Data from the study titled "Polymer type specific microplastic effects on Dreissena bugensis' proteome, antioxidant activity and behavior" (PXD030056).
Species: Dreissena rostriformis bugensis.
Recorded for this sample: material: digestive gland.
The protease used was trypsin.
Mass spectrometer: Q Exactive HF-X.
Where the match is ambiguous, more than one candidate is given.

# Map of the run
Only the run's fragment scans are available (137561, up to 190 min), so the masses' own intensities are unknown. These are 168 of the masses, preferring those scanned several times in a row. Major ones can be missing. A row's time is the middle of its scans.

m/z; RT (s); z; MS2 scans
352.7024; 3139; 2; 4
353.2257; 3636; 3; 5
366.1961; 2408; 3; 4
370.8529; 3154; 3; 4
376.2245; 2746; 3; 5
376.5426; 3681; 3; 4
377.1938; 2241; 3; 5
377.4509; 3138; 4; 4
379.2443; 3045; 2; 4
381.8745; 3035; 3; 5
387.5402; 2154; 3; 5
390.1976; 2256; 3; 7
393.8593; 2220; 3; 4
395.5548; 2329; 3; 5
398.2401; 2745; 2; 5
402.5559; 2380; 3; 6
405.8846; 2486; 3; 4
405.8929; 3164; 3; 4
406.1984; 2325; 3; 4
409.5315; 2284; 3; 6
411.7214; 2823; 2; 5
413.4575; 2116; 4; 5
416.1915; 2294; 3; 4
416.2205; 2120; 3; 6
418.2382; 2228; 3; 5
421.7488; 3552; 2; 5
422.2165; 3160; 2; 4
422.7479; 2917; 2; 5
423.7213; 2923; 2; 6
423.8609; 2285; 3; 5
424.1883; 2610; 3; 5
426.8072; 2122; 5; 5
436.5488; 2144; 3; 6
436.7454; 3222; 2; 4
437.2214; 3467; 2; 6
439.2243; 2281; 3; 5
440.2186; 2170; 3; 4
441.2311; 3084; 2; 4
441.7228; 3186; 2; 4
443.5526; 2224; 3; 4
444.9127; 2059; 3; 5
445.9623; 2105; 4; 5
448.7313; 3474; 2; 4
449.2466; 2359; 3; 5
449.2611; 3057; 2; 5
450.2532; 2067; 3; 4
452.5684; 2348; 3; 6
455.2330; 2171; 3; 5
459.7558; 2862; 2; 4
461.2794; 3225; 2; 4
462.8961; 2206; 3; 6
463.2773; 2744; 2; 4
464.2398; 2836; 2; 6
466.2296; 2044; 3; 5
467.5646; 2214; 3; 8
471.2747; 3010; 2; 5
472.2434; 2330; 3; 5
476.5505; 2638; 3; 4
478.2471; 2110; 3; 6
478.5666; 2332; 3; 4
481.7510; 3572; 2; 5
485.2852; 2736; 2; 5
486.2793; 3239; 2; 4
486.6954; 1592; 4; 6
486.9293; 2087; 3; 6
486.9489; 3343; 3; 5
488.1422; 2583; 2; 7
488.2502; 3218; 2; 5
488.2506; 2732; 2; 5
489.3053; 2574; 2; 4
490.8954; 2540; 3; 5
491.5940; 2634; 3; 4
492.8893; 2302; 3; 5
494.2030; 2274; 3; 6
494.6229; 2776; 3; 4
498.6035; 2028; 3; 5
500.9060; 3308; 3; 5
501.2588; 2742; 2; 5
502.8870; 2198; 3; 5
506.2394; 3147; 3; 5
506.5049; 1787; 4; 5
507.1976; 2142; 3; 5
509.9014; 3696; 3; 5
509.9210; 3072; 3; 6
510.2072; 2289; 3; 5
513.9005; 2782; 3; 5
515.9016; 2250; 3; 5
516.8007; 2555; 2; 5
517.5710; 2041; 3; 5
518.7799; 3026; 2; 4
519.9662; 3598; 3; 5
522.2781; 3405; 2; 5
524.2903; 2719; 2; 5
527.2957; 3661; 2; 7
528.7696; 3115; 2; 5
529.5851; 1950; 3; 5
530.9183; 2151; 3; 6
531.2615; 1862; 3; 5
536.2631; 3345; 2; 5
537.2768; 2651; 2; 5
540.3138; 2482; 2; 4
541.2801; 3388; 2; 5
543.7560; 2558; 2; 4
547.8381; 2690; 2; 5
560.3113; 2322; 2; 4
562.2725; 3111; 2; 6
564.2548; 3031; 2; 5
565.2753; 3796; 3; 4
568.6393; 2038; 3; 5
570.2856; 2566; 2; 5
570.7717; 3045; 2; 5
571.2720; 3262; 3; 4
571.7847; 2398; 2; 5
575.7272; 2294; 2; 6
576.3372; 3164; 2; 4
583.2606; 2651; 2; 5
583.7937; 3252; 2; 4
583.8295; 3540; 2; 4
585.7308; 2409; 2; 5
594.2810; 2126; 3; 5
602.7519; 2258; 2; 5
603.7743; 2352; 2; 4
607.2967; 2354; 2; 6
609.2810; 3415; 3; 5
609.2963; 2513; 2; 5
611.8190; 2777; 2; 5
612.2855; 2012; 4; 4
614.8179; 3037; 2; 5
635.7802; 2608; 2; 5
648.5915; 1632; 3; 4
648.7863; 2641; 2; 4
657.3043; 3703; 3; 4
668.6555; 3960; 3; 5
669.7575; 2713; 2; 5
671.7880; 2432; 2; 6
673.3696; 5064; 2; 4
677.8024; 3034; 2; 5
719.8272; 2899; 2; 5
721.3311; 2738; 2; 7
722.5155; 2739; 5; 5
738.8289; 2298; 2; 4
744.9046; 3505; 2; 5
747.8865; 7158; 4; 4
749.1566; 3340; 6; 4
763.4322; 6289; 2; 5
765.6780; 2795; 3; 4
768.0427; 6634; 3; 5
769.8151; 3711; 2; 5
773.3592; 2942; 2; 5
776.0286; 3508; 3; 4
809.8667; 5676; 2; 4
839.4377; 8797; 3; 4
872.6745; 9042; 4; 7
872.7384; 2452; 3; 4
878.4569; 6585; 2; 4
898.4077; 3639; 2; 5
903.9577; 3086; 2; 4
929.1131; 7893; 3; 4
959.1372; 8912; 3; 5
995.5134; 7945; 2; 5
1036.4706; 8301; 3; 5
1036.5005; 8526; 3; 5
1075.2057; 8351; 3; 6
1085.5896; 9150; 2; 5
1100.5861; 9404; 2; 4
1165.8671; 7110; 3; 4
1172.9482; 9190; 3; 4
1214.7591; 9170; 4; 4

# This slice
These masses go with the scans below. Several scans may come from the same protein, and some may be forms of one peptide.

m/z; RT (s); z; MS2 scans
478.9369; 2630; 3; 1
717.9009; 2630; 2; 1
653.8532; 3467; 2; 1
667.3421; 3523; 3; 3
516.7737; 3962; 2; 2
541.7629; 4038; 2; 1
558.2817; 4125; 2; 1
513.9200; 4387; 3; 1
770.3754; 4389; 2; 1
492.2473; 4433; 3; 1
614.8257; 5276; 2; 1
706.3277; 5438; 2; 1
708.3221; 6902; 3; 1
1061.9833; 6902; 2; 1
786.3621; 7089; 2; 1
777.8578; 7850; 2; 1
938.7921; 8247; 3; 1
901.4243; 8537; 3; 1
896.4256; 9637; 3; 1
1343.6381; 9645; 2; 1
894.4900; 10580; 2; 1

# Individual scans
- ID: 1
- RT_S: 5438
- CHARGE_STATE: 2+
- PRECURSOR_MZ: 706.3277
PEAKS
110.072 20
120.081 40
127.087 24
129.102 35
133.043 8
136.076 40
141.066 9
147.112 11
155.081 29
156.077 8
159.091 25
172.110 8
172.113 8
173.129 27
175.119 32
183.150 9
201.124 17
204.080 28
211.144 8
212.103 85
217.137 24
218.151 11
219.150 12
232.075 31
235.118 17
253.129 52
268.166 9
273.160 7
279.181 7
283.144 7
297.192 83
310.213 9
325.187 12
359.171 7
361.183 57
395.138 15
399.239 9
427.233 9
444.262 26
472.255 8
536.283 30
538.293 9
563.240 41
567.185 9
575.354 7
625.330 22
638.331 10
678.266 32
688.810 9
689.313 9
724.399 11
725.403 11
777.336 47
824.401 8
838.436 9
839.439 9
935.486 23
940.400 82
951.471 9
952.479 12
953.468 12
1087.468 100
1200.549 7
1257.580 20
Explained peaks: y1 +R at 175.119, y3 +GE at 361.183, y5 +SD at 563.240, y6 +D at 678.266, y7 +V at 777.336, y8 +Y at 940.400, y9 +F at 1087.468, y10 +L at 1200.549, y11 +G at 1257.580, b2 +GP at 155.081, b3 +G at 212.103, b4 +L at 325.187, b5 +F at 472.255, a2 at 127.087, a4 at 297.192, a5 at 444.262, internal PGL at 268.166, imm(F) at 120.081, imm(Y) at 136.076
Possible peptides: {"GPGLFYVDSDGER": 0.99}
Source protein: Proteasome subunit beta (DPMN_171517, A0A9D4DZV2, Dreissena polymorpha)

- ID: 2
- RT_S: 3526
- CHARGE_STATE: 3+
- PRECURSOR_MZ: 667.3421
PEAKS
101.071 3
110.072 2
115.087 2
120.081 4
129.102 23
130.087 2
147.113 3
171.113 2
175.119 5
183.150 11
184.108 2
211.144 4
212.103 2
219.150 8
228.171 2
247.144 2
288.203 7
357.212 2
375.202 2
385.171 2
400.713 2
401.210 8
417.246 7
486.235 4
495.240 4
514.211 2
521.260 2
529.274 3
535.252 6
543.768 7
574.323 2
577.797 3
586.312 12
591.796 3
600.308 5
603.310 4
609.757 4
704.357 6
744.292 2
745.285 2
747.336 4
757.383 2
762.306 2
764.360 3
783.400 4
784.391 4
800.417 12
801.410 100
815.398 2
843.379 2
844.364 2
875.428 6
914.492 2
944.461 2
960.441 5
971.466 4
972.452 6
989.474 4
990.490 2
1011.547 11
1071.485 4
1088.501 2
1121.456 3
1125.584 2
Explained peaks: no ion series assigned
Possible peptides: no peptide assigned

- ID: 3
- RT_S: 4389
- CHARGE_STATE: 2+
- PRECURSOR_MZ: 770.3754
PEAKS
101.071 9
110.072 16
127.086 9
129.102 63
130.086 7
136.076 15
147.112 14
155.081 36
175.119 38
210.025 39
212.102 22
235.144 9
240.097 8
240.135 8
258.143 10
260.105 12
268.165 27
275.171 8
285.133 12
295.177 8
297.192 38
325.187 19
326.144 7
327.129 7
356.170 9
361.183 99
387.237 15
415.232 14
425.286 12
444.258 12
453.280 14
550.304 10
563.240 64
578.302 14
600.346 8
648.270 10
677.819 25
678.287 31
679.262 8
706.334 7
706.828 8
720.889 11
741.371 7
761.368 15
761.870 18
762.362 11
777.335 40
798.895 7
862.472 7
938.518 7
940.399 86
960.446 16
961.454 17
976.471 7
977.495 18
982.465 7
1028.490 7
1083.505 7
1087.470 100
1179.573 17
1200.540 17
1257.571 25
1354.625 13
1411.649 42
Against scan 1, the neutral mass is about 128.10 Da heavier. Recurring here: that scan's y1, y3, y5, y7, y8, y9, y10 and y11. Shifted by that mass: that scan's b4 to 453.280 (b5 here), b5 to 600.346 (b6 here).
Explained peaks: y1 +R at 175.119, y3 +GE at 361.183, y5 +SD at 563.240, y7 +VD at 777.335, y8 +Y at 940.399, y9 +F at 1087.470, y10 +L at 1200.540, y11 +G at 1257.571, y12 +P at 1354.625, y12++ at 677.819, y13 +G at 1411.649, y13++ at 706.334, b5 at 453.280, b6 +F at 600.346, b8 +YV at 862.472, b9 +D at 977.495, b11 +SD at 1179.573, a5 at 425.286, precursor-H2O++ at 761.368, precursor-NH3++ at 761.870, internal GP-CO at 127.086, internal GP at 155.081, internal GPG at 212.102, internal PGL at 268.165, internal GPGL at 325.187, internal PGLF at 415.232, imm(Y) at 136.076
Possible peptides: {"KGPGLFYVDSDGER": 0.99}
Source protein: Proteasome subunit beta (DPMN_171517, A0A9D4DZV2, Dreissena polymorpha)

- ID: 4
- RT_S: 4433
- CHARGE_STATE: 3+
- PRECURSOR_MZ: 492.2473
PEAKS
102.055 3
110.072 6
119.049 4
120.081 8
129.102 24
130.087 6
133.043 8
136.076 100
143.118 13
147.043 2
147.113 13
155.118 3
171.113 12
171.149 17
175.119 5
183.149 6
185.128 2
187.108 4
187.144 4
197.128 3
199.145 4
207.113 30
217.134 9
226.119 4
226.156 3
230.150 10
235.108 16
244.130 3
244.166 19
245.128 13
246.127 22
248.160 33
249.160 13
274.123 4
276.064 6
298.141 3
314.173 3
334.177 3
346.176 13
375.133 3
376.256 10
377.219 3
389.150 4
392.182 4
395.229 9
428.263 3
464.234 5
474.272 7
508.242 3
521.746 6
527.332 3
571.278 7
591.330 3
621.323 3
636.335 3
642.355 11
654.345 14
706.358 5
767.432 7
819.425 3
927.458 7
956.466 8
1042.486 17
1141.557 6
Explained peaks: y1 +K at 147.113, y2 +T at 248.160, y3 +K at 376.256, y5 +YD at 654.345, y6 +L at 767.432, y7 +C[+57.0215] at 927.458, y7++ at 464.234, y8 +D at 1042.486, y8++ at 521.746, y9 +V at 1141.557, y9++ at 571.278, b2 +YA at 235.108, b3 +V at 334.177, y1-H2O at 129.102, y1-NH3 at 130.087, y2-H2O at 230.150, y5-H2O at 636.335, a2 at 207.113, internal AV-CO at 143.118, internal AV at 171.113, internal VV-CO at 171.149, internal VV at 199.145, internal DK at 244.130, internal C[+57.0215]L-CO at 246.127, internal C[+57.0215]L at 274.123, internal DC[+57.0215] at 276.064, internal VVD at 314.173, internal VDC[+57.0215] at 375.133, internal DC[+57.0215]L at 389.150, internal LYD at 392.182, internal YDKT at 508.242, imm(C(cam)) at 133.043, imm(Y) at 136.076
Possible peptides: {"YAVVDC[+57.0215]LYDKTK": 0.99}
Source protein: ADF-H domain-containing protein (DPMN_093835, A0A9D4R2Y1, Dreissena polymorpha)

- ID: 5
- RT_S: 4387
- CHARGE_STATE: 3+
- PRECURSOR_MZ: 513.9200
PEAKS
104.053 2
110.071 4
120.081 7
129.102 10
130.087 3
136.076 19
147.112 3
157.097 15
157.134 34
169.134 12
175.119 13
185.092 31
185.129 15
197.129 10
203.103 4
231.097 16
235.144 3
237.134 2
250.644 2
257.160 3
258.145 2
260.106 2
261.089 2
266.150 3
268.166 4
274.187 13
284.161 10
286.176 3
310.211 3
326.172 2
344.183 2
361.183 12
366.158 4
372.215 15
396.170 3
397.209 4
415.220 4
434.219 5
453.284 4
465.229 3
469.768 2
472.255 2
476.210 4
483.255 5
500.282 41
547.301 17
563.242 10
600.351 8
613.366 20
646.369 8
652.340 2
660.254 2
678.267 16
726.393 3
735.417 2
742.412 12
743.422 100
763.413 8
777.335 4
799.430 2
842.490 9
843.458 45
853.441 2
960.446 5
The same neutral mass as scan 3, in a different charge state and at about the same time. The peaks in common include that scan's b5, b6, y1, y3, y5 and y7.
Explained peaks: y1 +R at 175.119, y3 +GE at 361.183, y4 +D at 476.210, y5 +S at 563.242, y6 +D at 678.267, y7 +V at 777.335, b5 at 453.284, b6 +F at 600.351, b7 +Y at 763.413, y6-H2O at 660.254, b3-NH3 at 266.150, a7 at 735.417, imm(F) at 120.081, imm(Y) at 136.076
Possible peptides: {"KGPGLFYVDSDGER": 0.99}
Source protein: Proteasome subunit beta (DPMN_171517, A0A9D4DZV2, Dreissena polymorpha)
Probable co-eluting peptide: AITEIPEVR, charge 2, m/z 514.29; its peaks: b2 at 185.129, y2 at 274.187, b3 at 286.176, b4 at 415.220, y4 at 500.282, y5 at 613.366, y6 at 742.412, y7 at 843.458

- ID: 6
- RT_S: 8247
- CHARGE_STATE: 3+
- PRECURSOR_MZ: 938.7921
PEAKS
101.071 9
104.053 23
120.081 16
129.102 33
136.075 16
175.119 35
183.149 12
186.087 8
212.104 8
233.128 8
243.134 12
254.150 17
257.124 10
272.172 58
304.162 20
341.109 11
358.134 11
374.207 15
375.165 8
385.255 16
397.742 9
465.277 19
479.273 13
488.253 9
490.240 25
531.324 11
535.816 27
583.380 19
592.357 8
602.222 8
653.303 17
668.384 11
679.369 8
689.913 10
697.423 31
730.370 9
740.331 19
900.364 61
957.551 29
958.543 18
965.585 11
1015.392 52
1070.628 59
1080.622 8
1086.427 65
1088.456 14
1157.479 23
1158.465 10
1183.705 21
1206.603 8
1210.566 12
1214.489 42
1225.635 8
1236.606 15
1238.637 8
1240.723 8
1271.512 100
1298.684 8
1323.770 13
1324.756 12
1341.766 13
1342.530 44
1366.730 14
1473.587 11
Explained peaks: y1 +R at 175.119, y2 +E at 304.162, y3 +W at 490.240, y4 +Y at 653.303, y5 +S at 740.331, y6 +C[+57.0215] at 900.364, y7 +D at 1015.392, y8 +A at 1086.427, y9 +A at 1157.479, y10 +G at 1214.489, y11 +G at 1271.512, y12 +A at 1342.530, y13 +M at 1473.587, b5 at 583.380, b6 +N at 697.423, b7++ +P at 397.742, b8 +Y at 957.551, b8++ at 479.273, b9 +L at 1070.628, b9++ at 535.816, b10 +L at 1183.705, b10++ at 592.357, b11 +G at 1240.723, b12 +T at 1341.766, b12-H2O at 1323.770, b12-NH3 at 1324.756, internal AGG at 186.087, internal NP at 212.104, internal IE at 243.134, internal AGGA at 257.124, internal PYL at 374.207, internal NPY at 375.165, internal INPY at 488.253, imm(M) at 104.053, imm(Y) at 136.075
Possible peptides: {"KVIEINPYLLGTMAGGAADC[+57.0215]SYWER": 0.99}
Source protein: Proteasome subunit beta (DPMN_171517, A0A9D4DZV2, Dreissena polymorpha)

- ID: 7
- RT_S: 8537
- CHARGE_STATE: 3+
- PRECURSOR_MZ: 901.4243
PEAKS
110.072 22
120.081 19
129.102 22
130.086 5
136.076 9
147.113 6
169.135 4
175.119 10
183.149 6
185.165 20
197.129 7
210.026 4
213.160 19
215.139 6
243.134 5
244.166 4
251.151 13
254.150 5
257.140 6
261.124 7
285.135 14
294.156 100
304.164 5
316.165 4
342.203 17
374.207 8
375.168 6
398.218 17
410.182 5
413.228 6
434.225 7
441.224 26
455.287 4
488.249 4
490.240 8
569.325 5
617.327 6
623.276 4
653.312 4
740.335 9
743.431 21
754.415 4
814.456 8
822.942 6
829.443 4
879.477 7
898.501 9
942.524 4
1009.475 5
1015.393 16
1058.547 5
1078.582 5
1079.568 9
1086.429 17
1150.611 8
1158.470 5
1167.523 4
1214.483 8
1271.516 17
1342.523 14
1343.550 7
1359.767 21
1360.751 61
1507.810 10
Against scan 6, this peptide measures about 112.10 Da lighter. Shared peaks include scan 6's y3, y4, y5, y7, y8, y10, y11 and y12.
Explained peaks: y1 +R at 175.119, y2 +E at 304.164, y3 +W at 490.240, y4 +Y at 653.312, y5 +S at 740.335, y7 +DC[+57.0215] at 1015.393, y8 +A at 1086.429, y10 +GA at 1214.483, y11 +G at 1271.516, y12 +A at 1342.523, b2 +VI at 213.160, b3 +E at 342.203, b4 +I at 455.287, b5 +N at 569.325, b7 +PY at 829.443, b8 +L at 942.524, a2 at 185.165, internal PYL at 374.207, internal NPY at 375.168, internal INPY at 488.249, imm(Y) at 136.076
Possible peptides: {"VIEINPYLLGTM[+15.9949]AGGAADC[+57.0215]SYWER": 0.99}
Source protein: Proteasome subunit beta (DPMN_171517, A0A9D4DZV2, Dreissena polymorpha)

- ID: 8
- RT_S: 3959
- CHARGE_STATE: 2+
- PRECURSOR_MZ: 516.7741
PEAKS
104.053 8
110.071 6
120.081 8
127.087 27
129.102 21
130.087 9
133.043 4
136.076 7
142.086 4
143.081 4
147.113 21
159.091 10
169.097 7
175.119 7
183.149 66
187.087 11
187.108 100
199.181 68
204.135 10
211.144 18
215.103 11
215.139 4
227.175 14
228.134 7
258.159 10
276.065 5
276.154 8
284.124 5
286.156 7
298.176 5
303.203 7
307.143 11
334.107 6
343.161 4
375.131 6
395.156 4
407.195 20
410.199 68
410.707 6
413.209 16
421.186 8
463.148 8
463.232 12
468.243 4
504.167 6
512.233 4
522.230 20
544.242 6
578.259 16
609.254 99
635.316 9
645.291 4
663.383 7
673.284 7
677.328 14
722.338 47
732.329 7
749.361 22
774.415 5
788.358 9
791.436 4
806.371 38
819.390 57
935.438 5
Explained peaks: y1 +K at 147.113, y2 +G at 204.135, y3 +V at 303.203, y4 +C[+57.0215] at 463.232, y5 +D at 578.259, y6 +V at 677.328, y7 +E at 806.371, b2 +LI at 227.175, y1-H2O at 129.102, y1-NH3 at 130.087, y2-NH3 at 187.108, y7-H2O at 788.358, a2 at 199.181, internal VDC[+57.0215] at 375.131, imm(C(cam)) at 133.043
Possible peptides: {"LIEVDC[+57.0215]VGK": 0.99}
Source protein: ADF-H domain-containing protein (DPMN_093835, A0A9D4R2Y1, Dreissena polymorpha)

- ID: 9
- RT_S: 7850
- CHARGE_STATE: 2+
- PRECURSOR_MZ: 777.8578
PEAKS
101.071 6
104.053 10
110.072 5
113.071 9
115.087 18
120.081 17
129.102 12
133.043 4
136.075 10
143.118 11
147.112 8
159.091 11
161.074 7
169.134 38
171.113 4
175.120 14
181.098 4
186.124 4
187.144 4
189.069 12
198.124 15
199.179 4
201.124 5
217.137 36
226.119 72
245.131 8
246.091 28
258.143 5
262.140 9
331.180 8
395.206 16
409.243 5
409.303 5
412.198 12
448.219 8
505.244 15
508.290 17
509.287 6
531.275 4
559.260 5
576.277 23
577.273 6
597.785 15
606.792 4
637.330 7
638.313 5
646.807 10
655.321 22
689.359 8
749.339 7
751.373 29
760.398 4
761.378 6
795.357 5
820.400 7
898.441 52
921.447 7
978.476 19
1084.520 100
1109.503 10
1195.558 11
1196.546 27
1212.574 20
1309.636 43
Explained peaks: y1 +K at 147.112, y2 +D at 262.140, y3 +W at 448.219, y4 +G at 505.244, y5 +A at 576.277, y6 +I at 689.359, y7 +M at 820.400, y8 +T at 921.447, y9 +G at 978.476, y10 +M at 1109.503, y11 +S at 1196.546, y12 +L at 1309.636, y12++ at 655.321, y14++ +MG at 749.339, b2 +GM at 189.069, b3 +G at 246.091, y1-H2O at 129.102, y12-NH3++ at 646.807, a2 at 161.074, internal GLS at 258.143, imm(M) at 104.053, imm(W) at 159.091
Possible peptides: {"GMGLSMGTMIAGWDK": 0.99}
Source protein: a variant or close relative of Proteasome subunit beta (DPMN_171517, A0A9D4DZV2, Dreissena polymorpha)

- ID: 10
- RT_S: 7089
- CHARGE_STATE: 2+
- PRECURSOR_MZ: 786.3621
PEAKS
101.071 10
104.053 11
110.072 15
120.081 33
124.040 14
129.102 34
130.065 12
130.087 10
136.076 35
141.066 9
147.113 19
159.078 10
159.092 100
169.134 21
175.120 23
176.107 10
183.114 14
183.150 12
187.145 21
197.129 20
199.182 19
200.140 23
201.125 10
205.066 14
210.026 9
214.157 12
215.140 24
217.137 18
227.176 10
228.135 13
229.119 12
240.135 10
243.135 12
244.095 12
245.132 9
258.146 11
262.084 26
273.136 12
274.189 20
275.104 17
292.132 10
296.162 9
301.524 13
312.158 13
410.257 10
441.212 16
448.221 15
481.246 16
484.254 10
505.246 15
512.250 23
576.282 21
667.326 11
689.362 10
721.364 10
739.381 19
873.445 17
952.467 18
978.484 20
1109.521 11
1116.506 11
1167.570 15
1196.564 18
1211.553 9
Explained peaks: y1 +K at 147.113, y3 +WD at 448.221, y4 +G at 505.246, y5 +A at 576.282, y6 +I at 689.362, y9 +GTM at 978.484, y10 +M at 1109.521, y11 +S at 1196.564, b2 +GM[+15.9949] at 205.066, b3 +G at 262.084, y1-H2O at 129.102, y1-NH3 at 130.087, b2-CH4SO at 141.066, internal GLS-H2O at 240.135, internal GLS at 258.146, imm(M) at 104.053, imm(W) at 159.092
Possible peptides: {"GM[+15.9949]GLSMGTMIAGWDK picked at isotope +1": 0.99}
Source protein: a variant or close relative of Proteasome subunit beta (DPMN_171517, A0A9D4DZV2, Dreissena polymorpha)

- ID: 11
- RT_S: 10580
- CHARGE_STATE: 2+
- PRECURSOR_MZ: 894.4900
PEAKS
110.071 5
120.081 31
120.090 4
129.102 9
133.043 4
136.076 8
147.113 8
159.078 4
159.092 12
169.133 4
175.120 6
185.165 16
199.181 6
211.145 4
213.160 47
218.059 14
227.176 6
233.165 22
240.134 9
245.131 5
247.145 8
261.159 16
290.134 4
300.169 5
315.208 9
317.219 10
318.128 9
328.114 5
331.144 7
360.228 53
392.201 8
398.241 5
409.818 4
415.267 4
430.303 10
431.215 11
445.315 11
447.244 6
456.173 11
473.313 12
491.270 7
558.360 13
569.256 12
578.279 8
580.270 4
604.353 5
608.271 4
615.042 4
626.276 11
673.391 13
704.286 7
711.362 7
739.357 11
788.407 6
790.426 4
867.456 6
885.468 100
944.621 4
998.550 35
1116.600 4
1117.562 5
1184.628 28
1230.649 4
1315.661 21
Explained peaks: y1 +K at 147.113, y3 +GI at 317.219, y4 +L at 430.303, y5 +Q at 558.360, y6 +D at 673.391, y7 +D at 788.407, y8 +P at 885.468, y9 +L at 998.550, y10 +W at 1184.628, y11 +M at 1315.661, b2 +LV at 213.160, b3 +F at 360.228, b4 +I at 473.313, b5 +M at 604.353, b6 +W at 790.426, y1-H2O at 129.102, y8-H2O at 867.456, y9-NH3++ at 491.270, a2 at 185.165, a4 at 445.315, internal LP at 211.145, internal FI-CO at 233.165, internal IM at 245.131, internal VF at 247.145, internal FI at 261.159, internal MW-CO at 290.134, internal WL at 300.169, internal MW at 318.128, internal PDD at 328.114, internal FIM at 392.201, internal PDDQ at 456.173, internal PDDQL at 569.256, internal FIMW at 578.279, internal PDDQLG at 626.276, imm(F) at 120.081, imm(W) at 159.092
Possible peptides: {"LVFIMWLPDDQLGIK": 0.99}
Source protein: ADF-H domain-containing protein (DPMN_093835, A0A9D4R2Y1, Dreissena polymorpha)

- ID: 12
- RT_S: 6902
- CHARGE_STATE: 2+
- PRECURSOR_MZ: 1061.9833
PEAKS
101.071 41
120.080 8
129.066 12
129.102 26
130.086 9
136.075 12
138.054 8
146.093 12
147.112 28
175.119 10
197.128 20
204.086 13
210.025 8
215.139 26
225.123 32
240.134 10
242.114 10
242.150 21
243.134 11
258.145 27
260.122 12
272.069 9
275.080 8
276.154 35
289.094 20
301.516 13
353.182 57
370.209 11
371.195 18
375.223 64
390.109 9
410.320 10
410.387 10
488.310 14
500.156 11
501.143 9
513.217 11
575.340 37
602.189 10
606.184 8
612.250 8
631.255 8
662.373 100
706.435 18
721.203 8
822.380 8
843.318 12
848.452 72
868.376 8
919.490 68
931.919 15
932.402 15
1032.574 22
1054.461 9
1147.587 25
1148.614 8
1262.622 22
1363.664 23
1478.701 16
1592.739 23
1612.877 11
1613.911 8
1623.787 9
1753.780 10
Explained peaks: y1 +K at 147.112, y2 +E at 276.154, y3 +V at 375.223, y4 +I at 488.310, y5 +S at 575.340, y6 +S at 662.373, y7 +W at 848.452, y8 +A at 919.490, y9 +L at 1032.574, y10 +D at 1147.587, y11 +D at 1262.622, y12 +T at 1363.664, y13 +D at 1478.701, y14 +N at 1592.739, b2 +EL at 243.134, b3 +Q at 371.195, y1-H2O at 129.102, y1-NH3 at 130.086, y2-H2O at 258.145, y15-NH3++ at 868.376, y16-H2O++ at 931.919, y16-NH3++ at 932.402, b2-H2O at 225.123, b3-H2O at 353.182, b4-H2O at 513.217, b7-H2O at 843.318, a2 at 215.139, internal LQ at 242.150, internal C[+57.0215]N at 275.080, internal QC[+57.0215] at 289.094, internal C[+57.0215]ND at 390.109, imm(Q) at 101.071
Possible peptides: {"ELQC[+57.0215]NDTDDLAWSSIVEK": 0.99}
Source protein: ADF-H domain-containing protein (DPMN_093835, A0A9D4R2Y1, Dreissena polymorpha)

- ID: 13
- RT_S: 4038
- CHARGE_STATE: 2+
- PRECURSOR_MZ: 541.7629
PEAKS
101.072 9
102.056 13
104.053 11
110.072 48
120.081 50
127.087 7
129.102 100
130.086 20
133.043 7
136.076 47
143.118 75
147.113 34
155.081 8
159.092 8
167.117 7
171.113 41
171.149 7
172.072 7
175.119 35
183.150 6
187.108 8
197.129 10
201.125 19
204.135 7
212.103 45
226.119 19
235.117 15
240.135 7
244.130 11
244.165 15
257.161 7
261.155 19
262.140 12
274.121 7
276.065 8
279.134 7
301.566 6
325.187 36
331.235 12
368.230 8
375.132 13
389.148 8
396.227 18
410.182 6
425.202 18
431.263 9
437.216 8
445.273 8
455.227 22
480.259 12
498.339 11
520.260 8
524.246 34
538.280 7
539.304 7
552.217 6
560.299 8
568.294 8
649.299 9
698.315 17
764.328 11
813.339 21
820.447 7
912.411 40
Explained peaks: y1 +K at 147.113, y2 +D at 262.140, y3 +Y at 425.202, y4 +L at 538.280, y5 +C[+57.0215] at 698.315, y6 +D at 813.339, y7 +V at 912.411, b2 +AV at 171.113, y1-H2O at 129.102, y1-NH3 at 130.086, y2-H2O at 244.130, a2 at 143.118, internal VDC[+57.0215] at 375.132, internal DC[+57.0215]L at 389.148, imm(C(cam)) at 133.043, imm(Y) at 136.076
Possible peptides: {"AVVDC[+57.0215]LYDK": 0.99}
Source protein: ADF-H domain-containing protein (DPMN_093835, A0A9D4R2Y1, Dreissena polymorpha)

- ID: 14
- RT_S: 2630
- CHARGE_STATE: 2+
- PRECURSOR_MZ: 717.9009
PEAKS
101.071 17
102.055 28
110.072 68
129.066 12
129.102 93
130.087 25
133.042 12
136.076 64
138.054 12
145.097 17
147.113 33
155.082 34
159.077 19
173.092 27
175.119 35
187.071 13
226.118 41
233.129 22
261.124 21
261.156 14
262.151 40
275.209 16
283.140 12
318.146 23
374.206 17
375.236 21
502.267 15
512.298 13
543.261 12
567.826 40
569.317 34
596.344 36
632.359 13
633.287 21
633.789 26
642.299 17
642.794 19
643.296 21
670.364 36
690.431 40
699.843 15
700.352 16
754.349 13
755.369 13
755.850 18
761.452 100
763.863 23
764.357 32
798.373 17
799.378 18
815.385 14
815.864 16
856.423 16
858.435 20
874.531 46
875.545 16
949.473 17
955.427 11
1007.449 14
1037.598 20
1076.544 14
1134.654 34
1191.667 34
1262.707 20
Explained peaks: y1 +K at 147.113, y2 +K at 275.209, y7 at 761.452, y8 +I at 874.531, y9 +Y at 1037.598, y10 +P at 1134.654, y10++ at 567.826, y11 +G at 1191.667, y11++ at 596.344, y12 +A at 1262.707, b2 +AT at 173.092, y1-H2O at 129.102, y1-NH3 at 130.087, b2-H2O at 155.082, b3-H2O at 226.118, b4-H2O at 283.140, b6-H2O at 543.261, a2 at 145.097, internal GPY at 318.146, internal PYI at 374.206, imm(Q) at 101.071, imm(Y) at 136.076
Possible peptides: {"ATAGPYIASQTVKK": 0.99}
Source protein: Proteasome subunit beta (DPMN_171517, A0A9D4DZV2, Dreissena polymorpha)

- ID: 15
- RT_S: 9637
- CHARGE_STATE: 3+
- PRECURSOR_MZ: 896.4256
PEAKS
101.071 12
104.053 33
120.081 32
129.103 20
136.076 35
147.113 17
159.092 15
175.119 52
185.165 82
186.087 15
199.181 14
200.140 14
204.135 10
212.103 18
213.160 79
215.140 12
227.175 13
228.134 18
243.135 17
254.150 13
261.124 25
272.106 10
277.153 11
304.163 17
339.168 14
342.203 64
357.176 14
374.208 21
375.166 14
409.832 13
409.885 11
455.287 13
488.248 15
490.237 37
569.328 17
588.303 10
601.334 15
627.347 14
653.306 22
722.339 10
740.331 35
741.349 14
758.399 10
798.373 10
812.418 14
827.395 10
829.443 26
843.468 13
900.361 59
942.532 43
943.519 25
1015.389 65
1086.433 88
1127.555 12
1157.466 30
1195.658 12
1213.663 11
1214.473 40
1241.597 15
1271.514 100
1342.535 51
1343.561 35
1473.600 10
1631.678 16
Explained peaks: y1 +R at 175.119, y2 +E at 304.163, y3 +W at 490.237, y4 +Y at 653.306, y5 +S at 740.331, y6 +C[+57.0215] at 900.361, y7 +D at 1015.389, y8 +A at 1086.433, y9 +A at 1157.466, y10 +G at 1214.473, y11 +G at 1271.514, y12 +A at 1342.535, y13 +M at 1473.600, y15 +GT at 1631.678, b2 +VI at 213.160, b3 +E at 342.203, b4 +I at 455.287, b5 +N at 569.328, b7 +PY at 829.443, b8 +L at 942.532, b11 +LGT at 1213.663, y5-H2O at 722.339, b7-NH3 at 812.418, b11-H2O at 1195.658, a2 at 185.165, internal AGG at 186.087, internal LL-CO at 199.181, internal IN-CO at 200.140, internal NP at 212.103, internal IE-CO at 215.140, internal LL at 227.175, internal IN at 228.134, internal IE at 243.135, internal PY at 261.124, internal YL at 277.153, internal EIN-H2O at 339.168, internal EIN at 357.176, internal PYL at 374.208, internal NPY at 375.166, internal INPY at 488.248, imm(M) at 104.053, imm(Y) at 136.076, imm(W) at 159.092
Possible peptides: {"VIEINPYLLGTMAGGAADC[+57.0215]SYWER picked at isotope +1": 0.99}
Source protein: Proteasome subunit beta (DPMN_171517, A0A9D4DZV2, Dreissena polymorpha)

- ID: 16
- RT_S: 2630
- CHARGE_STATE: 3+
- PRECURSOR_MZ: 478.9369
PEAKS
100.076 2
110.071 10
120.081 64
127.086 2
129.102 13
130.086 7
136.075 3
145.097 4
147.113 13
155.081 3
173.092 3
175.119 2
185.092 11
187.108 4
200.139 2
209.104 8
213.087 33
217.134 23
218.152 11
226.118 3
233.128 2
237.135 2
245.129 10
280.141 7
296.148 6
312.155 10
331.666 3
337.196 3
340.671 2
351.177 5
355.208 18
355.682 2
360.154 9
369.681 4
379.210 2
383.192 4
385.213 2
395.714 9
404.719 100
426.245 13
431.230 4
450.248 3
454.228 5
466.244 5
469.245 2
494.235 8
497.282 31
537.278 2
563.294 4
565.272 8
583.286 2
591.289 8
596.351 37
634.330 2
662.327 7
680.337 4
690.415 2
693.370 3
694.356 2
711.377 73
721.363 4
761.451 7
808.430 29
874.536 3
The same neutral mass as scan 14, at another charge and at about the same time. Shared peaks include that scan's b2, y1, y7 and y8.
Explained peaks: y1 +K at 147.113, y6 at 690.415, y7 +A at 761.451, y8 +I at 874.536, b2 +AT at 173.092, y1-H2O at 129.102, y1-NH3 at 130.086, y6-NH3++ at 337.196, b2-H2O at 155.081, b3-H2O at 226.118, a2 at 145.097, imm(Y) at 136.075
Possible peptides: {"ATAGPYIASQTVKK": 0.90}
Source protein: Proteasome subunit beta (DPMN_171517, A0A9D4DZV2, Dreissena polymorpha)

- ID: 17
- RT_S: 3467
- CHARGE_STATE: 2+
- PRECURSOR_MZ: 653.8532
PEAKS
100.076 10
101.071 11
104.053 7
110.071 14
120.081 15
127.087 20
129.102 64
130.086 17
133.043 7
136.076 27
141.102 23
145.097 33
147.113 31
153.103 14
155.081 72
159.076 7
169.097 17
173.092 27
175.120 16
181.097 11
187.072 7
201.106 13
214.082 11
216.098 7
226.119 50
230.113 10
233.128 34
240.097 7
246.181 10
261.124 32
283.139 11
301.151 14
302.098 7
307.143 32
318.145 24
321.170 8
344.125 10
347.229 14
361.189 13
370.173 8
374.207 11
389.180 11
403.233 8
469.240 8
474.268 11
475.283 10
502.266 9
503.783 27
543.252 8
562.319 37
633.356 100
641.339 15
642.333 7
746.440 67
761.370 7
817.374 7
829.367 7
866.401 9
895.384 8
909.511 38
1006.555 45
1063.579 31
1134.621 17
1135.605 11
Against scan 14, this peptide measures about 128.10 Da lighter. Shared peaks include that scan's b2 and y1. Shifted by that mass, divided by the ion's charge: scan 14's y7 to 633.356 (y6 here), y8 to 746.440 (y7 here), y9 to 909.511 (y8 here), y10 to 1006.555 (y9 here), y10++ to 503.783 (y9++ here).
Explained peaks: y1 +K at 147.113, y2 +V at 246.181, y3 +T at 347.229, y4 +Q at 475.283, y5 +S at 562.319, y6 +A at 633.356, y7 +I at 746.440, y8 +Y at 909.511, y9 +P at 1006.555, y9++ at 503.783, y10 +G at 1063.579, y11 +A at 1134.621, b2 +AT at 173.092, b4 +AG at 301.151, y1-H2O at 129.102, y1-NH3 at 130.086, b2-H2O at 155.081, b3-H2O at 226.119, b4-H2O at 283.139, b6-H2O at 543.252, a2 at 145.097, internal AS at 159.076, internal SQ at 216.098, internal QT at 230.113, internal PY-CO at 233.128, internal PY at 261.124, internal GPY at 318.145, internal PYI at 374.207, internal AGPY at 389.180, imm(Q) at 101.071, imm(Y) at 136.076
Possible peptides: {"ATAGPYIASQTVK": 0.99}
Source protein: Proteasome subunit beta (DPMN_171517, A0A9D4DZV2, Dreissena polymorpha)

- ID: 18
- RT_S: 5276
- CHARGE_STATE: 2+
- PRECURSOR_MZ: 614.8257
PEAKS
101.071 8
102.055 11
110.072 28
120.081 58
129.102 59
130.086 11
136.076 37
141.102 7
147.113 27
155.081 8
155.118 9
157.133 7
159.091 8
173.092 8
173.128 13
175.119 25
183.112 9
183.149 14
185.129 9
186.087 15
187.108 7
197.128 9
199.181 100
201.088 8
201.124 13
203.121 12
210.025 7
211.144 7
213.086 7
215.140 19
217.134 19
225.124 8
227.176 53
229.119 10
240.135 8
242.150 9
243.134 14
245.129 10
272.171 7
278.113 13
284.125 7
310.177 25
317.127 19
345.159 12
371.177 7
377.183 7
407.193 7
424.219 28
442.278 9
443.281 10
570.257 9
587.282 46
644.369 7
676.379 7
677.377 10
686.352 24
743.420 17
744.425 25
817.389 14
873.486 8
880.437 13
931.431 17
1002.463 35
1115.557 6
Explained peaks: y1 +K at 147.113, y2 +Y at 310.177, y3 +N at 424.219, y4 +Y at 587.282, y5 +V at 686.352, y6 +M at 817.389, y7 +N at 931.431, y8 +A at 1002.463, y9 +L at 1115.557, b2 +LL at 227.176, y1-H2O at 129.102, y1-NH3 at 130.086, y3-NH3 at 407.193, y4-NH3 at 570.257, a2 at 199.181, internal LA-CO at 157.133, internal LA at 185.129, internal AN at 186.087, internal YN at 278.113, internal ANM at 317.127, internal NMV at 345.159, internal VYN at 377.183, imm(Y) at 136.076
Possible peptides: {"LLANMVYNYK": 0.99}
Source protein: Proteasome subunit beta (DPMN_171517, A0A9D4DZV2, Dreissena polymorpha)

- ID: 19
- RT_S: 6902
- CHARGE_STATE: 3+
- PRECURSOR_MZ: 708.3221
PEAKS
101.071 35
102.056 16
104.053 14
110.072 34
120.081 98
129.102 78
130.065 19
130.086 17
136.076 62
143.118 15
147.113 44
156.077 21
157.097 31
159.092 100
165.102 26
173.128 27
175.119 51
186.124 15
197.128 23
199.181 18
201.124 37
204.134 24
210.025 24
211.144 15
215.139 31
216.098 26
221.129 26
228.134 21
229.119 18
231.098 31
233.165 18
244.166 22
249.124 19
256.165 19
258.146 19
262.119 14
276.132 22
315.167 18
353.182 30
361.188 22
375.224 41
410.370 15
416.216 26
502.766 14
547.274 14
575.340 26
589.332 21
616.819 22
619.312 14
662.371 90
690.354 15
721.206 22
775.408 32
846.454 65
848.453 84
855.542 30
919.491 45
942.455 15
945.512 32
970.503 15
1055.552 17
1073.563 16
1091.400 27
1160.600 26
Same neutral mass as scan 12, in a different charge state and at about the same time. Recurring here: scan 12's y1, y3, y5, y6, y7 and y8.
Explained peaks: y1 +K at 147.113, y3 +VE at 375.224, y5 +SI at 575.340, y6 +S at 662.371, y7 +W at 848.453, y8 +A at 919.491, b9 at 1091.400, y1-H2O at 129.102, y1-NH3 at 130.086, y2-H2O at 258.146, y7-NH3++ at 416.216, b3-H2O at 353.182, a1 at 102.056, a2 at 215.139, imm(Q) at 101.071, imm(W) at 159.092
Possible peptides: {"ELQC[+57.0215]NDTDDLAWSSIVEK": 0.90}
Source protein: ADF-H domain-containing protein (DPMN_093835, A0A9D4R2Y1, Dreissena polymorpha)

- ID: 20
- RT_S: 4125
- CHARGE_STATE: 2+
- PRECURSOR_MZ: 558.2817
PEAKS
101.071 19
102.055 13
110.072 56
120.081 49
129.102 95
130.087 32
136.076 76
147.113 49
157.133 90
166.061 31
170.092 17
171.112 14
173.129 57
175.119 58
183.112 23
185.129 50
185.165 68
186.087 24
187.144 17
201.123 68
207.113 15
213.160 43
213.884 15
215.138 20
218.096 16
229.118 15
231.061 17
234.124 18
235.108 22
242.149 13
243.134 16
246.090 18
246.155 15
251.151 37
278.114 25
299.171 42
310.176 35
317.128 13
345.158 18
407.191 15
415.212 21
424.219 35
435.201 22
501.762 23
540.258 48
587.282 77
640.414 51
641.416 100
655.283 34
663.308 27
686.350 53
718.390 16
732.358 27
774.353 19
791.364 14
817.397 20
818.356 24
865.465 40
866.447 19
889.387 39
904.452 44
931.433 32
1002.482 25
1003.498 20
Compared with scan 18, this peptide measures about 113.09 Da lighter. Shared peaks include scan 18's y1, y2, y3, y4, y5, y6 and y7.
Explained peaks: y1 +K at 147.113, y2 +Y at 310.176, y3 +N at 424.219, y4 +Y at 587.282, y5 +V at 686.350, y6 +M at 817.397, y7 +N at 931.433, b2 +LA at 185.129, b3 +N at 299.171, y1-H2O at 129.102, y1-NH3 at 130.087, y3-NH3 at 407.191, a2 at 157.133, internal ANM at 317.128, internal NMV at 345.158, imm(Y) at 136.076
Possible peptides: {"LANMVYNYK": 0.99}
Source protein: Proteasome subunit beta (DPMN_171517, A0A9D4DZV2, Dreissena polymorpha)

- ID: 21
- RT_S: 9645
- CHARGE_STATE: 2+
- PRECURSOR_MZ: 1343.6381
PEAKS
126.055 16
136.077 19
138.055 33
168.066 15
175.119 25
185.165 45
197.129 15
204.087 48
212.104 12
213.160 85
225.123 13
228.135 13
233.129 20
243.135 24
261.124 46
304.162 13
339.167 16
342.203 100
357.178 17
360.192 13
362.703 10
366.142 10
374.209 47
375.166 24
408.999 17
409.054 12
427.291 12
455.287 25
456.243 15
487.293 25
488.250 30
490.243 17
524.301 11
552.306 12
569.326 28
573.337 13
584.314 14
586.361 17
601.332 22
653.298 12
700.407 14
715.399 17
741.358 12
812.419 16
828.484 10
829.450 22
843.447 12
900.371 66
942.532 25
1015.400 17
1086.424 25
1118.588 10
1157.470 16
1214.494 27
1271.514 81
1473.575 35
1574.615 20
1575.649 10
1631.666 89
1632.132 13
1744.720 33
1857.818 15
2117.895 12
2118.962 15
Relative to scan 7, the neutral mass is about 15.99 Da lighter. The peaks in common include scan 7's y1, y2, y3, y4, y7, y8, y10 and y11.
Explained peaks: y1 +R at 175.119, y2 +E at 304.162, y3 +W at 490.243, y4 +Y at 653.298, y6 +C[+57.0215]S at 900.371, y7 +D at 1015.400, y8 +A at 1086.424, y9 +A at 1157.470, y10 +G at 1214.494, y11 +G at 1271.514, y13 +MA at 1473.575, y14 +T at 1574.615, y15 +G at 1631.666, y16 +L at 1744.720, y17 +L at 1857.818, b2 +VI at 213.160, b3 +E at 342.203, b4 +I at 455.287, b5 +N at 569.326, b7 +PY at 829.450, b8 +L at 942.532, b5-NH3 at 552.306, b7-NH3 at 812.419, a2 at 185.165, a4 at 427.291, internal NP at 212.104, internal IE-H2O at 225.123, internal IN at 228.135, internal PY-CO at 233.129, internal IE at 243.135, internal PY at 261.124, internal EIN-H2O at 339.167, internal EIN at 357.178, internal PYL at 374.209, internal NPY at 375.166, internal PYLL at 487.293, internal INPY at 488.250, imm(Y) at 136.077
Possible peptides: {"VIEINPYLLGTMAGGAADC[+57.0215]SYWER": 0.99}
Source protein: Proteasome subunit beta (DPMN_171517, A0A9D4DZV2, Dreissena polymorpha)

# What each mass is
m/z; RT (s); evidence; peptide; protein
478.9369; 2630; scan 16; ATAGPYIASQTVKK; Proteasome subunit beta (A0A9D4DZV2)
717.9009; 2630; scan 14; ATAGPYIASQTVKK; Proteasome subunit beta (A0A9D4DZV2)
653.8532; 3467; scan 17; ATAGPYIASQTVK; Proteasome subunit beta (A0A9D4DZV2)
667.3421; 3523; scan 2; unlabelled; -
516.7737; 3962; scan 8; LIEVDC[+57.0215]VGK; ADF-H domain-containing protein (A0A9D4R2Y1)
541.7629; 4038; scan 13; AVVDC[+57.0215]LYDK; ADF-H domain-containing protein (A0A9D4R2Y1)
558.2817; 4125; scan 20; LANMVYNYK; Proteasome subunit beta (A0A9D4DZV2)
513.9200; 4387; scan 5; KGPGLFYVDSDGER; Proteasome subunit beta (A0A9D4DZV2)
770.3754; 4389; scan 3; KGPGLFYVDSDGER; Proteasome subunit beta (A0A9D4DZV2)
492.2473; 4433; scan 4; YAVVDC[+57.0215]LYDKTK; ADF-H domain-containing protein (A0A9D4R2Y1)
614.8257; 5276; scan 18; LLANMVYNYK; Proteasome subunit beta (A0A9D4DZV2)
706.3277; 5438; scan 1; GPGLFYVDSDGER; Proteasome subunit beta (A0A9D4DZV2)
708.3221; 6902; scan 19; ELQC[+57.0215]NDTDDLAWSSIVEK; ADF-H domain-containing protein (A0A9D4R2Y1)
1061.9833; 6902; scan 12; ELQC[+57.0215]NDTDDLAWSSIVEK; ADF-H domain-containing protein (A0A9D4R2Y1)
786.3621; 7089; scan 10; GM[+15.9949]GLSMGTMIAGWDK picked at isotope +1; a variant or close relative of Proteasome subunit beta (A0A9D4DZV2)
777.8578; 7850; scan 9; GMGLSMGTMIAGWDK; a variant or close relative of Proteasome subunit beta (A0A9D4DZV2)
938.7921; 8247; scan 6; KVIEINPYLLGTMAGGAADC[+57.0215]SYWER; Proteasome subunit beta (A0A9D4DZV2)
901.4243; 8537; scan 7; VIEINPYLLGTM[+15.9949]AGGAADC[+57.0215]SYWER; Proteasome subunit beta (A0A9D4DZV2)
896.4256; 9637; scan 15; VIEINPYLLGTMAGGAADC[+57.0215]SYWER picked at isotope +1; Proteasome subunit beta (A0A9D4DZV2)
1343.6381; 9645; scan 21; VIEINPYLLGTMAGGAADC[+57.0215]SYWER; Proteasome subunit beta (A0A9D4DZV2)
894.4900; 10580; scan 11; LVFIMWLPDDQLGIK; ADF-H domain-containing protein (A0A9D4R2Y1)

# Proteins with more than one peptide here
- Scans 1, 3, 5, 6, 7, 9, 10, 14, 15, 16, 17, 18, 20 and 21: 9 peptides of Proteasome subunit beta (DPMN_171517, A0A9D4DZV2, Dreissena polymorpha) or of its close relatives.
- Scans 4, 8, 11, 12, 13 and 19: 5 peptides of ADF-H domain-containing protein (DPMN_093835, A0A9D4R2Y1, Dreissena polymorpha). These scans cover residues 56-64, 87-98, 102-116 and 138-155 of its 161 residues.